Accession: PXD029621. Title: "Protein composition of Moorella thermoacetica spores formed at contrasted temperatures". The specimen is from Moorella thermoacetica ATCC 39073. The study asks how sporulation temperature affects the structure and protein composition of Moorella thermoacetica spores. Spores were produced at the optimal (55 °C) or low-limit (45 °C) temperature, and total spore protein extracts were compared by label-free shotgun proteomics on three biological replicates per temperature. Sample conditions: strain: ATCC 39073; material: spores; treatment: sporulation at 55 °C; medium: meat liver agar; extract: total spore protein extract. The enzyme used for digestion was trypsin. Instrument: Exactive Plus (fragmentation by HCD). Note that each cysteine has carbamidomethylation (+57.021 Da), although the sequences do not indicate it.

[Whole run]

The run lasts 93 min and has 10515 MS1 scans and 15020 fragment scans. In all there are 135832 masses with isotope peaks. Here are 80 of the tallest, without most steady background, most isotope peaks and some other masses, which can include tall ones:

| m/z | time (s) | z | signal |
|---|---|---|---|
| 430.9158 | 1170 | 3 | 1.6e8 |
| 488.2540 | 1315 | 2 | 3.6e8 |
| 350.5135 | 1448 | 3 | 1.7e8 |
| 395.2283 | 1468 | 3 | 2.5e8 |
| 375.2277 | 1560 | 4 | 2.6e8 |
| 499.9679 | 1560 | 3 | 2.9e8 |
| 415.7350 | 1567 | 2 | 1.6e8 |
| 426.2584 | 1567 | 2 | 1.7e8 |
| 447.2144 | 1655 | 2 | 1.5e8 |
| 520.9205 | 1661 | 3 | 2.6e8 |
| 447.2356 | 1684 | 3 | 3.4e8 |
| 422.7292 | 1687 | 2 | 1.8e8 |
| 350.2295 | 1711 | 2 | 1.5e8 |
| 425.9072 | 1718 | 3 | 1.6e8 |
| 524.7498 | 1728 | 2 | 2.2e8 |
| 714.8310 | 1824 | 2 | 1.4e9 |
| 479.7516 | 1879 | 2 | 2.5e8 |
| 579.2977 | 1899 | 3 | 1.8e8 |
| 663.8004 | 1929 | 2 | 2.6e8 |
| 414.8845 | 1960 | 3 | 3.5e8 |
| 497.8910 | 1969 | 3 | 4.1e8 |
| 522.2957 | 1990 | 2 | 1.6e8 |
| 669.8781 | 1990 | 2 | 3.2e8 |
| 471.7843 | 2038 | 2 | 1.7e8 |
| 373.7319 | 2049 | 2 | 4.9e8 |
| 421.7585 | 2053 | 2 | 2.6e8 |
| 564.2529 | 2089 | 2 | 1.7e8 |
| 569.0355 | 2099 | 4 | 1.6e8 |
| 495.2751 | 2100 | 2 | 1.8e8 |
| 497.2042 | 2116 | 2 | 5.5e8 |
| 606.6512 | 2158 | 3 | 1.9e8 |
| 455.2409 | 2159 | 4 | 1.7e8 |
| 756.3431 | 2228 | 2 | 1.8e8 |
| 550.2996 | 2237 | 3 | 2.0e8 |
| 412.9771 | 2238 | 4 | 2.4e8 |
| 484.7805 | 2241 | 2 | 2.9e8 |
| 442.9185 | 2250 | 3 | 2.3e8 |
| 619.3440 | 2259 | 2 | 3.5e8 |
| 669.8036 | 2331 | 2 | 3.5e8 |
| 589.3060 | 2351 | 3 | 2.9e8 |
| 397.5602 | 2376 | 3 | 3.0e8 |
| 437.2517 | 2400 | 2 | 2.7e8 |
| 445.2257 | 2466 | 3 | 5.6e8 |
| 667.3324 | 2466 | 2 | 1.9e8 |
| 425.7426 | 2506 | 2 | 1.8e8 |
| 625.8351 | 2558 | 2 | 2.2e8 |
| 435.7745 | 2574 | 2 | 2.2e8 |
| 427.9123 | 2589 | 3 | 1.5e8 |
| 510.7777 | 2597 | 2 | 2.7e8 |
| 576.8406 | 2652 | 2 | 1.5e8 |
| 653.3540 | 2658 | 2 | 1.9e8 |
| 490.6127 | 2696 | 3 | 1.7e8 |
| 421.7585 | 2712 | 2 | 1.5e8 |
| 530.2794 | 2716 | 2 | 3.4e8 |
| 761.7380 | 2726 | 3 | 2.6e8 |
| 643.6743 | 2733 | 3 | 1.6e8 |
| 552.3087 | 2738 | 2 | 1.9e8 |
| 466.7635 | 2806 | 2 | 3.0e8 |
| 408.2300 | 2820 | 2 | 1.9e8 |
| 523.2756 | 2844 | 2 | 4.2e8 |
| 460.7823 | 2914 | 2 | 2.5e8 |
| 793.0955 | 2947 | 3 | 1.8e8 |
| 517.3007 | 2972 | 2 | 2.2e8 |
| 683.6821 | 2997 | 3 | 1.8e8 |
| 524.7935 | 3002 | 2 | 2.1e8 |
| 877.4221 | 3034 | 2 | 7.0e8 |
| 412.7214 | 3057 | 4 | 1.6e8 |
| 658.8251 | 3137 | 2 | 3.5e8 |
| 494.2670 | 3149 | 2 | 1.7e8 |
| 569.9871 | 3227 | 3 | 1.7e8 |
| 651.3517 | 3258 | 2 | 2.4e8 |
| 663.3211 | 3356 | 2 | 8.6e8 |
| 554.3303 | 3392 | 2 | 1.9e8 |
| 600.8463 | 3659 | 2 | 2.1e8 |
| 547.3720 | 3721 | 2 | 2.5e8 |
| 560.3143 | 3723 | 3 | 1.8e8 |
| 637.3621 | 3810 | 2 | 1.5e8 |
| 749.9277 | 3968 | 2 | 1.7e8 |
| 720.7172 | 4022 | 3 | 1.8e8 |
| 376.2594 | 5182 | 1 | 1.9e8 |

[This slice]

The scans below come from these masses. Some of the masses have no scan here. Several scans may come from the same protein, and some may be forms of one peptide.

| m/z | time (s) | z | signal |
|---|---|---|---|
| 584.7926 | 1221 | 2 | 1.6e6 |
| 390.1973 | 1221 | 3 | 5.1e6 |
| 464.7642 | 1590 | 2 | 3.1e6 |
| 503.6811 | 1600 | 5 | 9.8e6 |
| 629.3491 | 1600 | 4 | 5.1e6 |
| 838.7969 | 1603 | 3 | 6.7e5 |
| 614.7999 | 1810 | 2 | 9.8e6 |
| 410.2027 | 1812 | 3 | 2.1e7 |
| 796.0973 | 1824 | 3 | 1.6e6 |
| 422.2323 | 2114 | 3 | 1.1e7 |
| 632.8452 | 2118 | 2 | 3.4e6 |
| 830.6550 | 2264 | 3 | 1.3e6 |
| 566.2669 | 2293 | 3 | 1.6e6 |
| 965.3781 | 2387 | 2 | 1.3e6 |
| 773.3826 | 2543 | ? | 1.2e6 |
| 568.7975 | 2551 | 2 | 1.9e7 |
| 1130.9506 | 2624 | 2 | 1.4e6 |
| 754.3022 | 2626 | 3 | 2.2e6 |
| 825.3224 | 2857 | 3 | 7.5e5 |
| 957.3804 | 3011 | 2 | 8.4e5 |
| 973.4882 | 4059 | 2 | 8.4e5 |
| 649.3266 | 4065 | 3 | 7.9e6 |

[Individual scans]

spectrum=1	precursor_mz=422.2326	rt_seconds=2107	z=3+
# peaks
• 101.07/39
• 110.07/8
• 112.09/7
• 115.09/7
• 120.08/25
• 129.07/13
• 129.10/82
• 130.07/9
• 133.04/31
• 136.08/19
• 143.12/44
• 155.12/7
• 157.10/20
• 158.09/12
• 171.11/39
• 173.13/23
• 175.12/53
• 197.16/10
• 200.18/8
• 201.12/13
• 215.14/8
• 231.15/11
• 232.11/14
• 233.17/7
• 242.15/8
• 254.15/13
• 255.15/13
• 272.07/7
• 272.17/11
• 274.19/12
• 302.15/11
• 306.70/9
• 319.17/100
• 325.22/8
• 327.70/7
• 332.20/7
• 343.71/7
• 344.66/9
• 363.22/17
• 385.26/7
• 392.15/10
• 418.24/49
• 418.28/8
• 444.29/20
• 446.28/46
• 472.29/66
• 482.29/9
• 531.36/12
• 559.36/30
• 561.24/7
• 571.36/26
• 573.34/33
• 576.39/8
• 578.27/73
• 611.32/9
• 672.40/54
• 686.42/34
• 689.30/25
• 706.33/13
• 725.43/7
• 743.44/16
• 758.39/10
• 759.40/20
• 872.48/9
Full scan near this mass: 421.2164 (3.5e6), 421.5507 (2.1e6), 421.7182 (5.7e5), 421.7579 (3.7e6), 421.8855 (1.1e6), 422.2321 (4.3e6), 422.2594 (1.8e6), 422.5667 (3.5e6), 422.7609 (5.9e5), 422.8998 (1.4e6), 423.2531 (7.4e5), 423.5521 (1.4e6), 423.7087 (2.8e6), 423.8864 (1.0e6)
Annotation: 175.12 [y1+ +R], 319.17 [y3+ +GS], 418.24 [y4+ +V], 578.27 [y5+ +C], 706.33 [y6+ +Q], 446.28 [b4+], 559.36 [b5+ +I], 158.09 [y1-NH3+], 302.15 [y3-NH3+], 561.24 [y5-NH3+], 689.30 [y6-NH3+], 344.66 [y6-H2O++], 200.18 [a2+], 418.28 [a4+], 531.36 [a5+], 332.20 [internal AFI], 101.07 [immonium Q], 112.09 [immonium R-NH3], 120.08 [immonium F], 133.04 [immonium C(cam)]
Peptide call: KVAFIQCVGSR 99%

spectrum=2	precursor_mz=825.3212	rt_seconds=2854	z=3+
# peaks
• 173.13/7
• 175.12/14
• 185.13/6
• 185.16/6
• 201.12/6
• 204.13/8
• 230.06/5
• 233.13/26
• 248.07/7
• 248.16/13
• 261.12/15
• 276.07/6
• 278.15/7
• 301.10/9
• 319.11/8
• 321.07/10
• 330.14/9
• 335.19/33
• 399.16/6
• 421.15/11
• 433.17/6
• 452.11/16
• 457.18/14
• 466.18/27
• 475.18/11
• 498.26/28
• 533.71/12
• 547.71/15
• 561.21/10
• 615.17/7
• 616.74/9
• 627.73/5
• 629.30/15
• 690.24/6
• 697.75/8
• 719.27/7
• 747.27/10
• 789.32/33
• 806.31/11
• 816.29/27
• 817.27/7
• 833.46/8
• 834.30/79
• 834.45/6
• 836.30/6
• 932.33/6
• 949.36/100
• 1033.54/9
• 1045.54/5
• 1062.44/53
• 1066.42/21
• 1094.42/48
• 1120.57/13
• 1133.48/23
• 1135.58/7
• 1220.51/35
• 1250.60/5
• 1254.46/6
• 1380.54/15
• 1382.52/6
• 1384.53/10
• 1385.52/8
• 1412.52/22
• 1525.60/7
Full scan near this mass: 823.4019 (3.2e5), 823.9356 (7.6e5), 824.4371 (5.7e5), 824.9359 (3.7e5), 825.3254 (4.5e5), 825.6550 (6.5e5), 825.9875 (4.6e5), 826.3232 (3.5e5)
Annotation: 248.16 [y2+ +TK], 335.19 [y3+ +S], 498.26 [y4+ +Y], 629.30 [y5+ +M], 789.32 [y6+ +C], 949.36 [y7+ +C], 475.18 [y7++], 1062.44 [y8+ +I], 1133.48 [y9+ +A], 1220.51 [y10+ +S], 1380.54 [y11+ +C], 276.07 [b2+ +DC], 561.21 [b4+ +ER], 747.27 [b6+ +EG], 834.30 [b7+ +S], 466.18 [b8++ +P], 1094.42 [b9+ +Y], 547.71 [b9++], 1254.46 [b10+ +C], 627.73 [b10++], 1412.52 [b12+ +SA], 1525.60 [b13+ +I], 932.33 [y7-NH3+], 816.29 [b7-H2O+], 817.27 [b7-NH3+], 457.18 [b8-H2O++], 697.75 [b12-H2O++], 248.07 [a2+], 806.31 [a7+], 1066.42 [a9+], 1384.53 [a12+], 185.13 [internal AI], 233.13 [internal PY-CO], 261.12 [internal PY], 301.10 [internal CSA-H2O], 319.11 [internal CSA], 321.07 [internal CC], 421.15 [internal PYC], 452.11 [internal CCM], 615.17 [internal CCMY]
Peptide call: DCEREGSPYCSAICCMYSTK 99%

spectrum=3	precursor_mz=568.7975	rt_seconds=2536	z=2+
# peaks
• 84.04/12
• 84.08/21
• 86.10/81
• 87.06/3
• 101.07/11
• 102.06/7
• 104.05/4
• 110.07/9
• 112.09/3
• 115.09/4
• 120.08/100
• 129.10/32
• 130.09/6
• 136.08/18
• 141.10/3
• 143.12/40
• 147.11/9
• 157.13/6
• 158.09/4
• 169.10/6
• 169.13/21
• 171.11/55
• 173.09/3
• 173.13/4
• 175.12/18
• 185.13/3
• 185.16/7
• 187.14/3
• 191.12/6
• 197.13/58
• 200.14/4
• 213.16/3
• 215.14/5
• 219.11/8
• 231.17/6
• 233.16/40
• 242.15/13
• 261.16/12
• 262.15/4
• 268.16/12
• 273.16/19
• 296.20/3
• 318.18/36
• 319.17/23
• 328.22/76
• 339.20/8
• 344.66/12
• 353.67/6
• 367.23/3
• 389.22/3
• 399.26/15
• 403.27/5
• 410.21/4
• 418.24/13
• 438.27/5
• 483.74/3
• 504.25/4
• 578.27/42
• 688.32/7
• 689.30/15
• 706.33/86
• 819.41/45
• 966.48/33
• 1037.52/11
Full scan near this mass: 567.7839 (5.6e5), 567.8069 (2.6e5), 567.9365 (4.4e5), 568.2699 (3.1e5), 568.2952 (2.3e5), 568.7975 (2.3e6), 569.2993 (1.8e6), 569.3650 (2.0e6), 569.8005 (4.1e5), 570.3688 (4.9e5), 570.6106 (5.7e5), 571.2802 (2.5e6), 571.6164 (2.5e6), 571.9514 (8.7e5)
Against scan 1, the neutral mass is about 128.10 Da lighter. The peaks in common include that scan's y1+, y3+, y4+, y5+ and y6+. Shifted by that mass: scan 1's b4+ to 318.18 (b3+ here).
Annotation: 175.12 [y1+ +R], 262.15 [y2+ +S], 319.17 [y3+ +G], 418.24 [y4+ +V], 578.27 [y5+ +C], 706.33 [y6+ +Q], 353.67 [y6++], 819.41 [y7+ +I], 410.21 [y7++], 966.48 [y8+ +F], 483.74 [y8++], 1037.52 [y9+ +A], 171.11 [b2+ +VA], 318.18 [b3+ +F], 158.09 [y1-NH3+], 688.32 [y6-H2O+], 689.30 [y6-NH3+], 344.66 [y6-H2O++], 143.12 [a2+], 191.12 [internal AF-CO], 219.11 [internal AF], 233.16 [internal FI-CO], 242.15 [internal IQ], 261.16 [internal FI], 389.22 [internal FIQ], 84.04 [immonium Q-NH3], 86.10 [immonium L/I], 101.07 [immonium Q], 112.09 [immonium R-NH3], 120.08 [immonium F]
Peptide call: VAFIQCVGSR 99%

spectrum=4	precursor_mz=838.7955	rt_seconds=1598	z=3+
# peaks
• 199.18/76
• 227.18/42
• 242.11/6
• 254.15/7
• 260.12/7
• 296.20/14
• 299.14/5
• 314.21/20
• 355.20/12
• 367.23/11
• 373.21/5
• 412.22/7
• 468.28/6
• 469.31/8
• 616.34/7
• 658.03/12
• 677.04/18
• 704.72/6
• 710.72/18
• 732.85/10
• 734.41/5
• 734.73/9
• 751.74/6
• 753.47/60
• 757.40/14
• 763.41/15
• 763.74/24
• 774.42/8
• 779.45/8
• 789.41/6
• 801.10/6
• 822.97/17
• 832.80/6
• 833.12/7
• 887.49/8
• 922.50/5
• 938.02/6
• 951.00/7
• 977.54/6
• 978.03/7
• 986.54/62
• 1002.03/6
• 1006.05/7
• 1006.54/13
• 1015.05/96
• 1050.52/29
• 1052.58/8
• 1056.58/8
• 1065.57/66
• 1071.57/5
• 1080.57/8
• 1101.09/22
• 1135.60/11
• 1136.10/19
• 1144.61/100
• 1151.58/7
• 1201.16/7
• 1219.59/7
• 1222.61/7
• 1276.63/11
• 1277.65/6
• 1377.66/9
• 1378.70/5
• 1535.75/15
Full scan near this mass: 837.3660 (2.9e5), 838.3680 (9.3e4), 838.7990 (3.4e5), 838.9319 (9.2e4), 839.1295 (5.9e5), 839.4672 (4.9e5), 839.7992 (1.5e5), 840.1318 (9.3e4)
Annotation: 469.31 [y4+], 753.47 [y6+ +QR], 1052.58 [y9+ +PSD], 779.45 [y13++], 822.97 [y14++ +S], 887.49 [y15++ +E], 986.54 [y17++ +PT], 1015.05 [y18++ +G], 1065.57 [y19++ +T], 1101.09 [y20++ +A], 1144.61 [y21++ +S], 763.41 [y21+++], 801.10 [y22+++ +L], 227.18 [b2+ +LL], 314.21 [b3+ +S], 978.03 [y17-NH3++], 1006.05 [y18-H2O++], 1006.54 [y18-NH3++], 1056.58 [y19-H2O++], 1135.60 [y21-H2O++], 1136.10 [y21-NH3++], 296.20 [b3-H2O+], 367.23 [b4-H2O+], 468.28 [b5-H2O+], 199.18 [a2+], 832.80 [p-H2O+++], 833.12 [p-NH3+++], 242.11 [internal SAT-H2O], 260.12 [internal SAT], 373.21 [internal LSAT], 763.74 [y21+++ isotope]
Peptide call: LLSATGPTESHVLRPSDQRPPKK 99%

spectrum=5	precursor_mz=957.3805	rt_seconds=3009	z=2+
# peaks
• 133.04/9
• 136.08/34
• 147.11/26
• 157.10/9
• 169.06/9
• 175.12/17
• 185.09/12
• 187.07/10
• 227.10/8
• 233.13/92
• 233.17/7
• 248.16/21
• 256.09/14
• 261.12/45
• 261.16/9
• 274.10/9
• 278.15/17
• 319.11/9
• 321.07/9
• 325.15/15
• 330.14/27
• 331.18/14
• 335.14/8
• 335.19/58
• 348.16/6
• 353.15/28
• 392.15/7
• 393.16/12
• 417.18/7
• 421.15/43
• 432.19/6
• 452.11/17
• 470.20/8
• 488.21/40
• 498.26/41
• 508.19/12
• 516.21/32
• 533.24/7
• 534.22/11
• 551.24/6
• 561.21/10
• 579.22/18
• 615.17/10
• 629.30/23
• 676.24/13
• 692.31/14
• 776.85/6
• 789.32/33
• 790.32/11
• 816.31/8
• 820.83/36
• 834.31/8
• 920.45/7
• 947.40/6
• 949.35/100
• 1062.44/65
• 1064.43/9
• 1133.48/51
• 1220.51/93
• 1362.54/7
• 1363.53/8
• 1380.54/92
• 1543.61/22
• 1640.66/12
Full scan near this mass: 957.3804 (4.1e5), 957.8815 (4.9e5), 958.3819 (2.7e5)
Relative to scan 2, the neutral mass is about 560.20 Da lighter. Recurring here: that scan's y4+, y5+, y6+, y7+, y8+, y9+, y10+ and y11+. Moved by the same mass: scan 2's b9+ to 534.22 (b5+ here).
Annotation: 147.11 [y1+ +K], 248.16 [y2+ +T], 335.19 [y3+ +S], 498.26 [y4+ +Y], 629.30 [y5+ +M], 789.32 [y6+ +C], 949.35 [y7+ +C], 1062.44 [y8+ +I], 1133.48 [y9+ +A], 1220.51 [y10+ +S], 1380.54 [y11+ +C], 1543.61 [y12+ +Y], 1640.66 [y13+ +P], 820.83 [y13++], 187.07 [b2+ +EG], 274.10 [b3+ +S], 534.22 [b5+ +PY], 1363.53 [y11-NH3+], 169.06 [b2-H2O+], 256.09 [b3-H2O+], 353.15 [b4-H2O+], 516.21 [b5-H2O+], 676.24 [b6-H2O+], 834.31 [b8-H2O+], 947.40 [b9-H2O+], 157.10 [internal SP-CO], 185.09 [internal SP], 233.13 [internal PY-CO], 261.12 [internal PY], 319.11 [internal CSA], 321.07 [internal CC], 330.14 [internal SPY-H2O], 348.16 [internal SPY], 421.15 [internal PYC], 432.19 [internal CSAI], 452.11 [internal CCM], 508.19 [internal SPYC], 579.22 [internal PYCSA], 615.17 [internal CCMY], 692.31 [internal PYCSAI], 133.04 [immonium C(cam)], 136.08 [immonium Y]
Peptide call: EGSPYCSAICCMYSTK 99%

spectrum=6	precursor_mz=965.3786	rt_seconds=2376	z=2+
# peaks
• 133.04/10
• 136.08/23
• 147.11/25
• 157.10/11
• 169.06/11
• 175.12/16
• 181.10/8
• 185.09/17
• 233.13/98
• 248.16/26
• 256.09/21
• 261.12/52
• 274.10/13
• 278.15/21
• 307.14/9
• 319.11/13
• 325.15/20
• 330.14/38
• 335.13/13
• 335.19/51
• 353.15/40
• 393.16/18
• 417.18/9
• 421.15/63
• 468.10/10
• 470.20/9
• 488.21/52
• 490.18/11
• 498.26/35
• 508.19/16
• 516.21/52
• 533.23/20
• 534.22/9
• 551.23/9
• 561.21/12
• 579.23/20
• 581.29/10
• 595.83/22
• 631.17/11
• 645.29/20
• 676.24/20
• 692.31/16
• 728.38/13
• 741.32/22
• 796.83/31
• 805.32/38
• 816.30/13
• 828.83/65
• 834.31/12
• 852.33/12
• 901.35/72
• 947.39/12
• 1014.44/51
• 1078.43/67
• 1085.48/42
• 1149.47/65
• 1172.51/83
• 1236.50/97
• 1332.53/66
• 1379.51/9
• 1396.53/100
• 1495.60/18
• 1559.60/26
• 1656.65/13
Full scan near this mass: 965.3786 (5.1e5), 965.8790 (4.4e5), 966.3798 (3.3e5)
Relative to scan 5, the neutral mass is about 16.00 Da heavier. Shared peaks include scan 5's b3+, b5+, y1+, y2+, y3+ and y4+. Shifted by that mass: that scan's y5+ to 645.29, y6+ to 805.32, y8+ to 1078.43, y9+ to 1149.47, y10+ to 1236.50.
Annotation: 147.11 [y1+ +K], 248.16 [y2+ +T], 335.19 [y3+ +S], 498.26 [y4+ +Y], 645.29 [y5+ +M(ox)], 805.32 [y6+ +C], 1078.43 [y8+ +IC], 1149.47 [y9+ +A], 1236.50 [y10+ +S], 1396.53 [y11+ +C], 1559.60 [y12+ +Y], 1656.65 [y13+ +P], 828.83 [y13++], 274.10 [b3+ +EGS], 534.22 [b5+ +PY], 852.33 [b8+ +CSA], 581.29 [y5-CH4SO+], 741.32 [y6-CH4SO+], 901.35 [y7-CH4SO+], 1014.44 [y8-CH4SO+], 1085.48 [y9-CH4SO+], 1172.51 [y10-CH4SO+], 1332.53 [y11-CH4SO+], 1379.51 [y11-NH3+], 1495.60 [y12-CH4SO+], 796.83 [y13-CH4SO++], 169.06 [b2-H2O+], 256.09 [b3-H2O+], 353.15 [b4-H2O+], 516.21 [b5-H2O+], 676.24 [b6-H2O+], 834.31 [b8-H2O+], 947.39 [b9-H2O+], 157.10 [internal SP-CO], 185.09 [internal SP], 233.13 [internal PY-CO], 261.12 [internal PY], 319.11 [internal CSA], 421.15 [internal PYC], 468.10 [internal CCM(ox)], 508.19 [internal SPYC], 579.23 [internal PYCSA], 631.17 [internal CCM(ox)Y], 692.31 [internal PYCSAI], 133.04 [immonium C(cam)], 136.08 [immonium Y]
Peptide call: EGSPYCSAICCM(ox)YSTK 99%

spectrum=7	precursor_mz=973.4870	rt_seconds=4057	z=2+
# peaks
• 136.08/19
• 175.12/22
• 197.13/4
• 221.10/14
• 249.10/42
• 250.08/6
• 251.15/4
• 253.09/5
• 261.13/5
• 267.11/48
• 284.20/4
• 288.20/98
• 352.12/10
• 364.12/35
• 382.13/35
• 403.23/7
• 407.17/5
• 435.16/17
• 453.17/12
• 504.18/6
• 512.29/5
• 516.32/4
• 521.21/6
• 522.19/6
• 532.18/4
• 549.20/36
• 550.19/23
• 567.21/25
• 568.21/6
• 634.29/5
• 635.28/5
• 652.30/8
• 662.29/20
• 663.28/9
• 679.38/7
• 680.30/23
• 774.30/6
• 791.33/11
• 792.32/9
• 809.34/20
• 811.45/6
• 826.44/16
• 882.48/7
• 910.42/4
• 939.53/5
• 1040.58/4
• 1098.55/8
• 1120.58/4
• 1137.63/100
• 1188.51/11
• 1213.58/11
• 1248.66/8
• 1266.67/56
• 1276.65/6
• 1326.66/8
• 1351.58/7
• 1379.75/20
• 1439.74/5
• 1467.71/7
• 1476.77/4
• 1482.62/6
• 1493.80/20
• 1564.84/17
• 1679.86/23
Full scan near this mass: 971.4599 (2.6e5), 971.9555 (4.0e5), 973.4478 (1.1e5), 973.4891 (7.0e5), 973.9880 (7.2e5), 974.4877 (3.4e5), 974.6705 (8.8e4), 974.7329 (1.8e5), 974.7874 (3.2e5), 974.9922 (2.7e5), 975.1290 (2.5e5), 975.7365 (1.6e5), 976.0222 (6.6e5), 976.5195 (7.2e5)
Annotation: 175.12 [y1+ +R], 288.20 [y2+ +I], 403.23 [y3+ +D], 516.32 [y4+ +L], 679.38 [y5+ +Y], 826.44 [y6+ +F], 939.53 [y7+ +I], 1040.58 [y8+ +T], 1137.63 [y9+ +P], 1266.67 [y10+ +E], 1379.75 [y11+ +I], 1493.80 [y12+ +N], 1564.84 [y13+ +A], 1679.86 [y14+ +D], 267.11 [b2+ +EH], 382.13 [b3+ +D], 453.17 [b4+ +A], 567.21 [b5+ +N], 680.30 [b6+ +I], 809.34 [b7+ +E], 634.29 [b11++], 1248.66 [y10-H2O+], 1476.77 [y12-NH3+], 249.10 [b2-H2O+], 364.12 [b3-H2O+], 435.16 [b4-H2O+], 549.20 [b5-H2O+], 550.19 [b5-NH3+], 662.29 [b6-H2O+], 663.28 [b6-NH3+], 791.33 [b7-H2O+], 792.32 [b7-NH3+], 652.30 [a6+], 253.09 [internal HD], 136.08 [immonium Y]
Peptide call: EHDANIEPTIFYLDIR 99%

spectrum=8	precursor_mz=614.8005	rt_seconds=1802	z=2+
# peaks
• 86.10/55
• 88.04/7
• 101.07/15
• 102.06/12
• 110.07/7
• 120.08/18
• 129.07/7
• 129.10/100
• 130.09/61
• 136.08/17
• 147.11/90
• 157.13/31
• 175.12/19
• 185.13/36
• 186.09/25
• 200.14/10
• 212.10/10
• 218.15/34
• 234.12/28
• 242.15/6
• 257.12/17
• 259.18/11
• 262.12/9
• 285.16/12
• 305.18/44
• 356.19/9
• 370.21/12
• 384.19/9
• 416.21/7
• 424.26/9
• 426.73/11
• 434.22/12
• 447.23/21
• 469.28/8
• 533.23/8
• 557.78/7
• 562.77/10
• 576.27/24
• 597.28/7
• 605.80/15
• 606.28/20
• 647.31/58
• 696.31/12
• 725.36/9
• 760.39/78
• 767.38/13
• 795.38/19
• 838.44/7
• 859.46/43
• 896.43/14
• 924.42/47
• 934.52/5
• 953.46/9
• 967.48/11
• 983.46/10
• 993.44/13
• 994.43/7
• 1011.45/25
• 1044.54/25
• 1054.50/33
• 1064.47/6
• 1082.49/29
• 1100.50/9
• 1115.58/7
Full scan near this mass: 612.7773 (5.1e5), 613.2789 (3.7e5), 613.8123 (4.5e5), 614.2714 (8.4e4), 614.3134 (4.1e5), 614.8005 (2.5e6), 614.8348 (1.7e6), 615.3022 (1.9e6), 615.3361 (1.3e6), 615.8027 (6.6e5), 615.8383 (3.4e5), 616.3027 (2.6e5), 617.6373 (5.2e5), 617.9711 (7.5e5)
Annotation: 147.11 [y1+ +K], 218.15 [y2+ +A], 305.18 [y3+ +S], 434.22 [y4+ +E], 426.73 [y7++ +RYV], 967.48 [y8+ +D], 557.78 [y9++ +F], 262.12 [b2+ +NF], 696.31 [b5+ +DRY], 795.38 [b6+ +V], 924.42 [b7+ +E], 1011.45 [b8+ +S], 1082.49 [b9+ +A], 129.10 [y1-H2O+], 130.09 [y1-NH3+], 200.14 [y2-H2O+], 416.21 [y4-H2O+], 993.44 [b8-H2O+], 994.43 [b8-NH3+], 1064.47 [b9-H2O+], 533.23 [b9-NH3++], 234.12 [a2+], 767.38 [a6+], 896.43 [a7+], 983.46 [a8+], 1054.50 [a9+], 605.80 [p-H2O++], 606.28 [p-NH3++], 88.04 [immonium D], 102.06 [immonium E], 120.08 [immonium F], 136.08 [immonium Y]
Peptide call: NFDRYVESAK 99%
Apparently also in the isolation window: LAGQVLAESGQR (2+, m/z 614.84): 175.12 [y1+], 185.13 [b2+], 242.15 [b3+], 370.21 [b4+], 447.23 [y4+], 469.28 [b5+], 576.27 [y5+], 647.31 [y6+], 760.39 [y7+], 859.46 [y8+], 1044.54 [y10+], 1115.58 [y11+]

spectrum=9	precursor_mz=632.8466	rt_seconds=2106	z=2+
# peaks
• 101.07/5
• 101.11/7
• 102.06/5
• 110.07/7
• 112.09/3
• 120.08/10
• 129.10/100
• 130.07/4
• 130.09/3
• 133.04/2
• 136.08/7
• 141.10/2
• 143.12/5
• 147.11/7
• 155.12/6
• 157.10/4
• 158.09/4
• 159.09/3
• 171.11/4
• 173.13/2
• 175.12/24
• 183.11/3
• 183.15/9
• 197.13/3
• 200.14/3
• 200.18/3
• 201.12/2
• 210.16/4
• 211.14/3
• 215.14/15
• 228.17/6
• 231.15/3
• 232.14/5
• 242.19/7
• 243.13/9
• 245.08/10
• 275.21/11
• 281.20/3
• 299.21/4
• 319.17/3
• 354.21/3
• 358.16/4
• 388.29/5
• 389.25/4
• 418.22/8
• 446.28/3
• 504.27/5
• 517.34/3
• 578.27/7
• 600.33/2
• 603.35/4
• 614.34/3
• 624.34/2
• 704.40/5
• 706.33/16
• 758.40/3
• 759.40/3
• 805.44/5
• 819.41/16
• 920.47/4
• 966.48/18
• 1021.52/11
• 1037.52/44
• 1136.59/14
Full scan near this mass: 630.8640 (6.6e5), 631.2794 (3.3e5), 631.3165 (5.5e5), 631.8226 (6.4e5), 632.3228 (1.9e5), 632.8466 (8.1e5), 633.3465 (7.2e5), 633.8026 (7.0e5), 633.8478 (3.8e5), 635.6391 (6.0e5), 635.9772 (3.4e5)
The same neutral mass as scan 1, in a different charge state and at about the same time. Shared peaks include that scan's b4+, y1+, y3+, y5+ and y6+.
Annotation: 175.12 [y1+ +R], 319.17 [y3+ +GS], 578.27 [y5+ +CV], 706.33 [y6+ +Q], 819.41 [y7+ +I], 966.48 [y8+ +F], 1037.52 [y9+ +A], 1136.59 [y10+ +V], 228.17 [b2+ +KV], 299.21 [b3+ +A], 446.28 [b4+ +F], 158.09 [y1-NH3+], 210.16 [b2-H2O+], 211.14 [b2-NH3+], 281.20 [b3-H2O+], 101.11 [a1+], 200.18 [a2+], 624.34 [p-NH3++], 101.07 [immonium Q], 112.09 [immonium R-NH3], 120.08 [immonium F], 133.04 [immonium C(cam)]
Peptide call: KVAFIQCVGSR 99%

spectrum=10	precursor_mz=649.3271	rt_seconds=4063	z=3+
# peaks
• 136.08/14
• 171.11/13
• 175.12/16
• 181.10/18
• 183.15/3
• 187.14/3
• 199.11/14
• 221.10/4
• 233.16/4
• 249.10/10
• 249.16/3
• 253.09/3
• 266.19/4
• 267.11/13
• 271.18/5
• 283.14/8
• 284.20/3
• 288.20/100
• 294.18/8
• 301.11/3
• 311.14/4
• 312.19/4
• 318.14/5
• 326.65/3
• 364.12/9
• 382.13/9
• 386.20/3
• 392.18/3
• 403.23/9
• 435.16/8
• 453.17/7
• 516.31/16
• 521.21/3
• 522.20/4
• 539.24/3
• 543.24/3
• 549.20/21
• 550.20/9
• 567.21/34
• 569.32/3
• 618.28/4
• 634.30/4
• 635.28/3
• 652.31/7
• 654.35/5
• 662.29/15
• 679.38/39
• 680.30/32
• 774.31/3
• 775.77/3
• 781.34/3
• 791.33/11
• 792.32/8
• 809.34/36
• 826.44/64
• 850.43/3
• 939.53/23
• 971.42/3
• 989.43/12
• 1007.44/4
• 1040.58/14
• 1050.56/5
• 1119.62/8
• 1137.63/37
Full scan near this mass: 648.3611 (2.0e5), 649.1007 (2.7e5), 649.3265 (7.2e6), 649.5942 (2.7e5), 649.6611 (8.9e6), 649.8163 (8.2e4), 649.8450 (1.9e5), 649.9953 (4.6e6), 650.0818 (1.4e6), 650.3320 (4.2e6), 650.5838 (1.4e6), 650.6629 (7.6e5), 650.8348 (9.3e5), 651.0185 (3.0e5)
Same neutral mass as scan 7, in a different charge state and at about the same time. Shared peaks include scan 7's y2+, y3+, y4+, y5+, y6+, y7+, y8+ and y9+.
Annotation: 175.12 [y1+ +R], 288.20 [y2+ +I], 403.23 [y3+ +D], 516.31 [y4+ +L], 679.38 [y5+ +Y], 826.44 [y6+ +F], 939.53 [y7+ +I], 1040.58 [y8+ +T], 1137.63 [y9+ +P], 569.32 [y9++], 267.11 [b2+ +EH], 382.13 [b3+ +D], 453.17 [b4+ +A], 567.21 [b5+ +N], 680.30 [b6+ +I], 809.34 [b7+ +E], 1007.44 [b9+ +PT], 634.30 [b11++ +IF], 271.18 [y2-NH3+], 386.20 [y3-NH3+], 1119.62 [y9-H2O+], 249.10 [b2-H2O+], 364.12 [b3-H2O+], 435.16 [b4-H2O+], 549.20 [b5-H2O+], 662.29 [b6-H2O+], 791.33 [b7-H2O+], 989.43 [b9-H2O+], 652.31 [a6+], 781.34 [a7+], 171.11 [internal PT-CO], 181.10 [internal PT-H2O], 199.11 [internal PT], 253.09 [internal HD], 283.14 [internal FY-CO], 294.18 [internal PTI-H2O], 301.11 [internal DAN], 311.14 [internal FY], 312.19 [internal PTI], 392.18 [internal YLD], 136.08 [immonium Y]
Peptide call: EHDANIEPTIFYLDIR 99%

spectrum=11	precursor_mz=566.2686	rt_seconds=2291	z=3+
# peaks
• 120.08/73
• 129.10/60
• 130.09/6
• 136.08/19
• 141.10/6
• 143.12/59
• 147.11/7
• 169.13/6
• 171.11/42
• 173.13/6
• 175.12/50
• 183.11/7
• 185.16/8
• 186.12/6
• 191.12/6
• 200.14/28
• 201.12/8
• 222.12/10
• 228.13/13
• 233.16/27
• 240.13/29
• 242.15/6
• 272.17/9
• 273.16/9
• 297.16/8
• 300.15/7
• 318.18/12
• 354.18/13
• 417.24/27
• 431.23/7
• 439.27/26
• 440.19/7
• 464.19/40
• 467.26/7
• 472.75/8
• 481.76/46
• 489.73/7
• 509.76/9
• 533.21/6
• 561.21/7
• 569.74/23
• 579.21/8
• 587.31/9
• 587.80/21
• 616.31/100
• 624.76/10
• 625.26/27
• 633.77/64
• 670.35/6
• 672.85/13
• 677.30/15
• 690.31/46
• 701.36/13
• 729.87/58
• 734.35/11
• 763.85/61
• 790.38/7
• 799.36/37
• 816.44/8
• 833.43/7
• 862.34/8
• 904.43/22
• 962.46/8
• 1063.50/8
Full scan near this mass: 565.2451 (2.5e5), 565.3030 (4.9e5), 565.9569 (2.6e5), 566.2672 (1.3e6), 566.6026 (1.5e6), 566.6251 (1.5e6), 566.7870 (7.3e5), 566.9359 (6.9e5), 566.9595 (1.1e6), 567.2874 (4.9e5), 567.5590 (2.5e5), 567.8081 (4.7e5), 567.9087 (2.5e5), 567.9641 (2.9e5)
Relative to scan 3, the neutral mass is about 560.20 Da heavier. Shared peaks include that scan's b2+, b3+ and y1+. Shifted by that mass, divided by the ion's charge: scan 3's y6++ to 633.77 (y10++ here), y7++ to 690.31 (y11++ here), y8++ to 763.85 (y12++ here).
Annotation: 175.12 [y1+ +R], 464.19 [y3+ +CE], 440.19 [y7++], 489.73 [y8++ +V], 569.74 [y9++ +C], 633.77 [y10++ +Q], 690.31 [y11++ +I], 763.85 [y12++ +F], 799.36 [y13++ +A], 171.11 [b2+ +VA], 318.18 [b3+ +F], 561.21 [y4-H2O+], 862.34 [y7-NH3+], 624.76 [y10-H2O++], 625.26 [y10-NH3++], 143.12 [a2+], 242.15 [internal IQ], 120.08 [immonium F]
Peptide call: VAFIQCVGSRDCER 99%

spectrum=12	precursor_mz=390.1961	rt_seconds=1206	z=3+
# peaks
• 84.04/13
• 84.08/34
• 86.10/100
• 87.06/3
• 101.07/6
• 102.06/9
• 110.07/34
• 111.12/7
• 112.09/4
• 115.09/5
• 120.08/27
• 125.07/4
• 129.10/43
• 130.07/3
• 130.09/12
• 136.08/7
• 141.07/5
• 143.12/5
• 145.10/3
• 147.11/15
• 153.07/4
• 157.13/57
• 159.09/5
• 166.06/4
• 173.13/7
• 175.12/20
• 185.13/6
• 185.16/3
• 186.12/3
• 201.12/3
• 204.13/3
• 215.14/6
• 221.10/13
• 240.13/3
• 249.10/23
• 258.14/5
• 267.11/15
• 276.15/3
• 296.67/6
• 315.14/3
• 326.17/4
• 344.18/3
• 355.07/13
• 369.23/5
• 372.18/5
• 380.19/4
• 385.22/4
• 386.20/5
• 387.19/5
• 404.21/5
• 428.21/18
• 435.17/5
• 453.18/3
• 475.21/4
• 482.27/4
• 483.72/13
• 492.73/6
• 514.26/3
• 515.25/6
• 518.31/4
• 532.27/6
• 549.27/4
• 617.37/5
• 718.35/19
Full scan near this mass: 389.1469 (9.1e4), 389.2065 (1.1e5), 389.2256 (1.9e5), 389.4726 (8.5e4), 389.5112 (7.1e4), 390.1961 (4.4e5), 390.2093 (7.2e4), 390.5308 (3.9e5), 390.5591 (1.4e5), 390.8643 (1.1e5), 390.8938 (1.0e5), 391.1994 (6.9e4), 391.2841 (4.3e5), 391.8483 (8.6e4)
Annotation: 147.11 [y1+ +K], 276.15 [y2+ +E], 404.21 [y3+ +Q], 532.27 [y4+ +Q], 718.35 [y5+ +W], 428.21 [y6++ +H], 492.73 [y7++ +E], 549.27 [y8++ +I], 185.13 [b2+ +AI], 129.10 [y1-H2O+], 130.09 [y1-NH3+], 258.14 [y2-H2O+], 386.20 [y3-H2O+], 387.19 [y3-NH3+], 514.26 [y4-H2O+], 515.25 [y4-NH3+], 483.72 [y7-H2O++], 157.13 [a2+], 249.10 [internal EH-H2O], 267.11 [internal EH], 315.14 [internal WQ], 380.19 [internal IEH], 435.17 [internal EHW-H2O], 453.18 [internal EHW], 84.04 [immonium E-H2O], 84.08 [immonium K-NH3], 86.10 [immonium L/I], 101.07 [immonium Q], 102.06 [immonium E], 110.07 [immonium H], 159.09 [immonium W]
Peptide call: AIEHWQQEK 99%

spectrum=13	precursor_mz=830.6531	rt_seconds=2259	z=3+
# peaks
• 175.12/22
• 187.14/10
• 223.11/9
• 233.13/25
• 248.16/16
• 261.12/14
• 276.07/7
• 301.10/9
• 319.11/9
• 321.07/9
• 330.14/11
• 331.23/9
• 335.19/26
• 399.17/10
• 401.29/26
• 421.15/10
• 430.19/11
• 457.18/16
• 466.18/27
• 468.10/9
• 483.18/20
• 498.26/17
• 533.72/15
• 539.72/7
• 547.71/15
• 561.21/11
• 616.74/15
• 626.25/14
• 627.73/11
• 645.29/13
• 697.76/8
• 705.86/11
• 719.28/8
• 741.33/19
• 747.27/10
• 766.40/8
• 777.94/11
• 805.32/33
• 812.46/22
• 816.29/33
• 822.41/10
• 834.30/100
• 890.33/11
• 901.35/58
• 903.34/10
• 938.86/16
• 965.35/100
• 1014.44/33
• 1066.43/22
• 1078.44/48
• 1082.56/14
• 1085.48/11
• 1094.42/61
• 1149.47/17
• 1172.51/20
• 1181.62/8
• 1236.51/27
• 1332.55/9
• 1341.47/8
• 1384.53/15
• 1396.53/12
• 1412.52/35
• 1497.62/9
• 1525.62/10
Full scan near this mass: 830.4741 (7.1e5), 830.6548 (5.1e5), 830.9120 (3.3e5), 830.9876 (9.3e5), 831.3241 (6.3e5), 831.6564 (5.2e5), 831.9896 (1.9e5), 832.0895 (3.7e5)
Relative to scan 2, this peptide measures about 16.00 Da heavier. Recurring here: that scan's b9+, b9++, b10++, b12+, b13+, y2+, y3+ and y4+. Moved by the same mass, divided by the ion's charge: that scan's y5+ to 645.29, y6+ to 805.32, y7+ to 965.35, y7++ to 483.18, y8+ to 1078.44.
Annotation: 248.16 [y2+ +TK], 335.19 [y3+ +S], 498.26 [y4+ +Y], 645.29 [y5+ +M(ox)], 805.32 [y6+ +C], 965.35 [y7+ +C], 483.18 [y7++], 1078.44 [y8+ +I], 539.72 [y8++], 1149.47 [y9+ +A], 1236.51 [y10+ +S], 1396.53 [y11+ +C], 276.07 [b2+ +DC], 561.21 [b4+ +ER], 747.27 [b6+ +EG], 834.30 [b7+ +S], 466.18 [b8++ +P], 1094.42 [b9+ +Y], 547.71 [b9++], 627.73 [b10++ +C], 1412.52 [b12+ +SA], 1525.62 [b13+ +I], 741.33 [y6-CH4SO+], 901.35 [y7-CH4SO+], 1014.44 [y8-CH4SO+], 1085.48 [y9-CH4SO+], 1172.51 [y10-CH4SO+], 1332.55 [y11-CH4SO+], 816.29 [b7-H2O+], 457.18 [b8-H2O++], 697.76 [b12-H2O++], 719.28 [a6+], 1066.43 [a9+], 1384.53 [a12+], 233.13 [internal PY-CO], 261.12 [internal PY], 301.10 [internal CSA-H2O], 319.11 [internal CSA], 321.07 [internal CC], 421.15 [internal PYC], 468.10 [internal CCM(ox)]
Peptide call: DCEREGSPYCSAICCM(ox)YSTK 99%

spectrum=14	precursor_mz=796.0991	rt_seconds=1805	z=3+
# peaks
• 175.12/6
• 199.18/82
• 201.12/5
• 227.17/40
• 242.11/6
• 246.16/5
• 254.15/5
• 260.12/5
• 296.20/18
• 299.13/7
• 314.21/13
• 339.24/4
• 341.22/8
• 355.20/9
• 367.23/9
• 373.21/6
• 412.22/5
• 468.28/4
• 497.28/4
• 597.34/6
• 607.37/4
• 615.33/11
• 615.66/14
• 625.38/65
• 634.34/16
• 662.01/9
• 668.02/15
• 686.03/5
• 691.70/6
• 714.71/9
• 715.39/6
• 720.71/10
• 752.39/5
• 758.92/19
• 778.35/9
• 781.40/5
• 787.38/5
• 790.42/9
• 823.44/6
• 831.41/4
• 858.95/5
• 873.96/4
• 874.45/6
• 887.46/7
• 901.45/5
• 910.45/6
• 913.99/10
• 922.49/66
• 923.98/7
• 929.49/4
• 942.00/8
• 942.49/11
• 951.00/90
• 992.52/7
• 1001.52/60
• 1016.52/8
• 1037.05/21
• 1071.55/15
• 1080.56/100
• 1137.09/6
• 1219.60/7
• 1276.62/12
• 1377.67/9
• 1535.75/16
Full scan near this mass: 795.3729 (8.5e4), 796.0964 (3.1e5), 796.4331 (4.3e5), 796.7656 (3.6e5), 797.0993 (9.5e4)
Relative to scan 4, the neutral mass is about 128.09 Da lighter. The peaks in common include scan 4's b2+ and b3+. Shifted by that mass, divided by the ion's charge: that scan's y4+ to 341.22 (y3+ here), y6+ to 625.38 (y5+ here), y14++ to 758.92 (y13++ here), y15++ to 823.44 (y14++ here), y17++ to 922.49 (y16++ here).
Annotation: 341.22 [y3+ +PPK], 625.38 [y5+ +QR], 597.34 [y10++], 758.92 [y13++ +SHV], 823.44 [y14++ +E], 873.96 [y15++ +T], 922.49 [y16++ +P], 951.00 [y17++ +G], 1001.52 [y18++ +T], 1037.05 [y19++ +A], 691.70 [y19+++], 1080.56 [y20++ +S], 720.71 [y20+++], 1137.09 [y21++ +L], 227.17 [b2+ +LL], 314.21 [b3+ +S], 913.99 [y16-NH3++], 942.00 [y17-H2O++], 942.49 [y17-NH3++], 992.52 [y18-H2O++], 1071.55 [y20-H2O++], 296.20 [b3-H2O+], 367.23 [b4-H2O+], 468.28 [b5-H2O+], 199.18 [a2+], 790.42 [p-NH3+++], 201.12 [internal LS], 242.11 [internal SAT-H2O], 260.12 [internal SAT], 373.21 [internal LSAT]
Peptide call: LLSATGPTESHVLRPSDQRPPK 99%

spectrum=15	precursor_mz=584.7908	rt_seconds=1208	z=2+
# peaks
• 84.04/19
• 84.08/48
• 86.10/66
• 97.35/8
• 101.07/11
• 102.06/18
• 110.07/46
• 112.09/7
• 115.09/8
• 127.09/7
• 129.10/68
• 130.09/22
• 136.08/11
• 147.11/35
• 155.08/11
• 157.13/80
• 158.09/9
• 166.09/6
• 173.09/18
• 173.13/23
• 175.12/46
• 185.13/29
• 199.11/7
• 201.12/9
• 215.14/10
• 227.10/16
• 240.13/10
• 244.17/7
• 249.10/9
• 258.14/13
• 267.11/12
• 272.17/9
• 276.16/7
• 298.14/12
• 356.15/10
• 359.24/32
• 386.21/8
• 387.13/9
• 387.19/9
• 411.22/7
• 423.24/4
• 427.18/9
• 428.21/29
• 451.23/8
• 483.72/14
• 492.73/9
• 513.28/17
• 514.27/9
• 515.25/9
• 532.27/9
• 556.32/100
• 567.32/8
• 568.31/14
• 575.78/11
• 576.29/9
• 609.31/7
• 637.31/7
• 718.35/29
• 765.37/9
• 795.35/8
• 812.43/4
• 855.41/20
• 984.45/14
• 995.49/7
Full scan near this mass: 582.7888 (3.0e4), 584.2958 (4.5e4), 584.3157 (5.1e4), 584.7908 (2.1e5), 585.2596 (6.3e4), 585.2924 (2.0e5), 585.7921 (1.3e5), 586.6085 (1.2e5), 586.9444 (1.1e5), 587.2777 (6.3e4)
Same neutral mass as scan 12, at another charge and at about the same time. The peaks in common include scan 12's b2+, y1+, y2+, y4+, y5+, y6++ and y7++.
Annotation: 147.11 [y1+ +K], 276.16 [y2+ +E], 532.27 [y4+ +QQ], 718.35 [y5+ +W], 855.41 [y6+ +H], 428.21 [y6++], 984.45 [y7+ +E], 492.73 [y7++], 185.13 [b2+ +AI], 451.23 [b4+ +EH], 637.31 [b5+ +W], 765.37 [b6+ +Q], 129.10 [y1-H2O+], 130.09 [y1-NH3+], 258.14 [y2-H2O+], 386.21 [y3-H2O+], 387.19 [y3-NH3+], 515.25 [y4-NH3+], 483.72 [y7-H2O++], 157.13 [a2+], 423.24 [a4+], 609.31 [a5+], 575.78 [p-H2O++], 249.10 [internal EH-H2O], 267.11 [internal EH], 84.04 [immonium E-H2O], 84.08 [immonium K-NH3], 86.10 [immonium L/I], 101.07 [immonium Q], 102.06 [immonium E], 110.07 [immonium H]
Peptide call: AIEHWQQEK 99%

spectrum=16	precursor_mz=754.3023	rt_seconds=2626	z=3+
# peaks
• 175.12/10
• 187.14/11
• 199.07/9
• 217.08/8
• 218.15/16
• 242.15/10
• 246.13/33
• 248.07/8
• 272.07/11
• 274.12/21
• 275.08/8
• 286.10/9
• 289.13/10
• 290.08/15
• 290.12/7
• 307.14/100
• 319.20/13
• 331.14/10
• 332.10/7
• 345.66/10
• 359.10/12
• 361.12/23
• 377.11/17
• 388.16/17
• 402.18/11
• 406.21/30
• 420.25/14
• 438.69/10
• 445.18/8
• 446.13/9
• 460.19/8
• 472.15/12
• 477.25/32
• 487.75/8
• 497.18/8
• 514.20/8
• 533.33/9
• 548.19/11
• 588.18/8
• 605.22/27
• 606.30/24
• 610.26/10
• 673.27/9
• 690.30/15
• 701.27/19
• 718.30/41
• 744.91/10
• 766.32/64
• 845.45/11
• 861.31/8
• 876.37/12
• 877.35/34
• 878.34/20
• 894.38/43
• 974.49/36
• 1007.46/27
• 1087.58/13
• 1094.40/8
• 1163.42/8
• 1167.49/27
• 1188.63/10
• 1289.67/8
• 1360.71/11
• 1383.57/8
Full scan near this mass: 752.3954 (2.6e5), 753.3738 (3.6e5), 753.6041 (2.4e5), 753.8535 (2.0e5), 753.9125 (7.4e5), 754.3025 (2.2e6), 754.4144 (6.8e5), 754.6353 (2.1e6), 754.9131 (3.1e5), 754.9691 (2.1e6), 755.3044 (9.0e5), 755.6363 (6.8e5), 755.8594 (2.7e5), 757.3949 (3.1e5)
Annotation: 307.14 [y2+ +CK], 406.21 [y3+ +V], 477.25 [y4+ +A], 606.30 [y5+ +E], 766.32 [y6+ +C], 894.38 [y7+ +Q], 1007.46 [y8+ +L], 1167.49 [y9+ +C], 1383.57 [y11+ +SE], 274.12 [b2+ +CL], 388.16 [b3+ +N], 548.19 [b4+ +C], 605.22 [b5+ +G], 718.30 [b6+ +I], 1094.40 [b9+ +CSE], 289.13 [y2-H2O+], 290.12 [y2-NH3+], 876.37 [y7-H2O+], 877.35 [y7-NH3+], 438.69 [y7-H2O++], 701.27 [b6-NH3+], 861.31 [b7-NH3+], 246.13 [a2+], 690.30 [a6+], 199.07 [internal SE-H2O], 217.08 [internal SE], 242.15 [internal LQ], 248.07 [internal CS], 272.07 [internal EC-H2O], 275.08 [internal NC], 290.08 [internal EC], 331.14 [internal CGI], 332.10 [internal NCG], 359.10 [internal CSE-H2O], 361.12 [internal CEA], 377.11 [internal CSE], 402.18 [internal CLQ], 445.18 [internal LNCG], 460.19 [internal CEAV]
Peptide call: CLNCGICSECLQCEAVCK 99%

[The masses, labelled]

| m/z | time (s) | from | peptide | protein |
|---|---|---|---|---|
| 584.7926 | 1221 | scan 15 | AIEHWQQEK | 4Fe-4S ferredoxin, iron-sulfur binding protein (Q2RJ81) |
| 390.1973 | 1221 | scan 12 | AIEHWQQEK | 4Fe-4S ferredoxin, iron-sulfur binding protein (Q2RJ81) |
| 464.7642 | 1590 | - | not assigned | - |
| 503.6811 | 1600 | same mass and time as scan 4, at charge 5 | LLSATGPTESHVLRPSDQRPPKK | 4Fe-4S ferredoxin, iron-sulfur binding protein (Q2RJ81) |
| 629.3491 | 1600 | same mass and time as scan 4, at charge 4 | LLSATGPTESHVLRPSDQRPPKK | 4Fe-4S ferredoxin, iron-sulfur binding protein (Q2RJ81) |
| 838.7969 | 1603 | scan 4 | LLSATGPTESHVLRPSDQRPPKK | 4Fe-4S ferredoxin, iron-sulfur binding protein (Q2RJ81) |
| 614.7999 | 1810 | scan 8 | NFDRYVESAK | 4Fe-4S ferredoxin, iron-sulfur binding protein (Q2RJ81) |
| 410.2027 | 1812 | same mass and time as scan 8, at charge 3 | NFDRYVESAK | 4Fe-4S ferredoxin, iron-sulfur binding protein (Q2RJ81) |
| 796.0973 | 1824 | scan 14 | LLSATGPTESHVLRPSDQRPPK | 4Fe-4S ferredoxin, iron-sulfur binding protein (Q2RJ81) |
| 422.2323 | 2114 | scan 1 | KVAFIQCVGSR | 4Fe-4S ferredoxin, iron-sulfur binding protein (Q2RJ81) |
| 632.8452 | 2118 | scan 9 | KVAFIQCVGSR | 4Fe-4S ferredoxin, iron-sulfur binding protein (Q2RJ81) |
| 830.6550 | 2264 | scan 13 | DCEREGSPYCSAICCM(ox)YSTK | 4Fe-4S ferredoxin, iron-sulfur binding protein (Q2RJ81) |
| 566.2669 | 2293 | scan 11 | VAFIQCVGSRDCER | 4Fe-4S ferredoxin, iron-sulfur binding protein (Q2RJ81) |
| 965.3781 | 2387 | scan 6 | EGSPYCSAICCM(ox)YSTK | 4Fe-4S ferredoxin, iron-sulfur binding protein (Q2RJ81) |
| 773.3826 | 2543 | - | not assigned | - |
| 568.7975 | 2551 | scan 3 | VAFIQCVGSR | 4Fe-4S ferredoxin, iron-sulfur binding protein (Q2RJ81) |
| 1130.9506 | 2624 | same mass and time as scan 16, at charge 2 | CLNCGICSECLQCEAVCK | 4Fe-4S ferredoxin, iron-sulfur binding protein (Q2RJ81) |
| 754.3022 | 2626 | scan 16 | CLNCGICSECLQCEAVCK | 4Fe-4S ferredoxin, iron-sulfur binding protein (Q2RJ81) |
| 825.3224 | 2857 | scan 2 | DCEREGSPYCSAICCMYSTK | 4Fe-4S ferredoxin, iron-sulfur binding protein (Q2RJ81) |
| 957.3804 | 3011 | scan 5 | EGSPYCSAICCMYSTK | 4Fe-4S ferredoxin, iron-sulfur binding protein (Q2RJ81) |
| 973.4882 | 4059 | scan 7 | EHDANIEPTIFYLDIR | 4Fe-4S ferredoxin, iron-sulfur binding protein (Q2RJ81) |
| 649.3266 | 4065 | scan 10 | EHDANIEPTIFYLDIR | 4Fe-4S ferredoxin, iron-sulfur binding protein (Q2RJ81) |

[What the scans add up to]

- Scans 1, 2, 3, 4, 5, 6, 7, 8, 9, 10, 11, 12, 13, 14, 15 and 16: 11 peptides of 4Fe-4S ferredoxin, iron-sulfur binding protein (Moth_1194, Q2RJ81). These scans cover residues 627-644, 647-655, 698-750, 757-772 and 777-786 of its 1487 residues.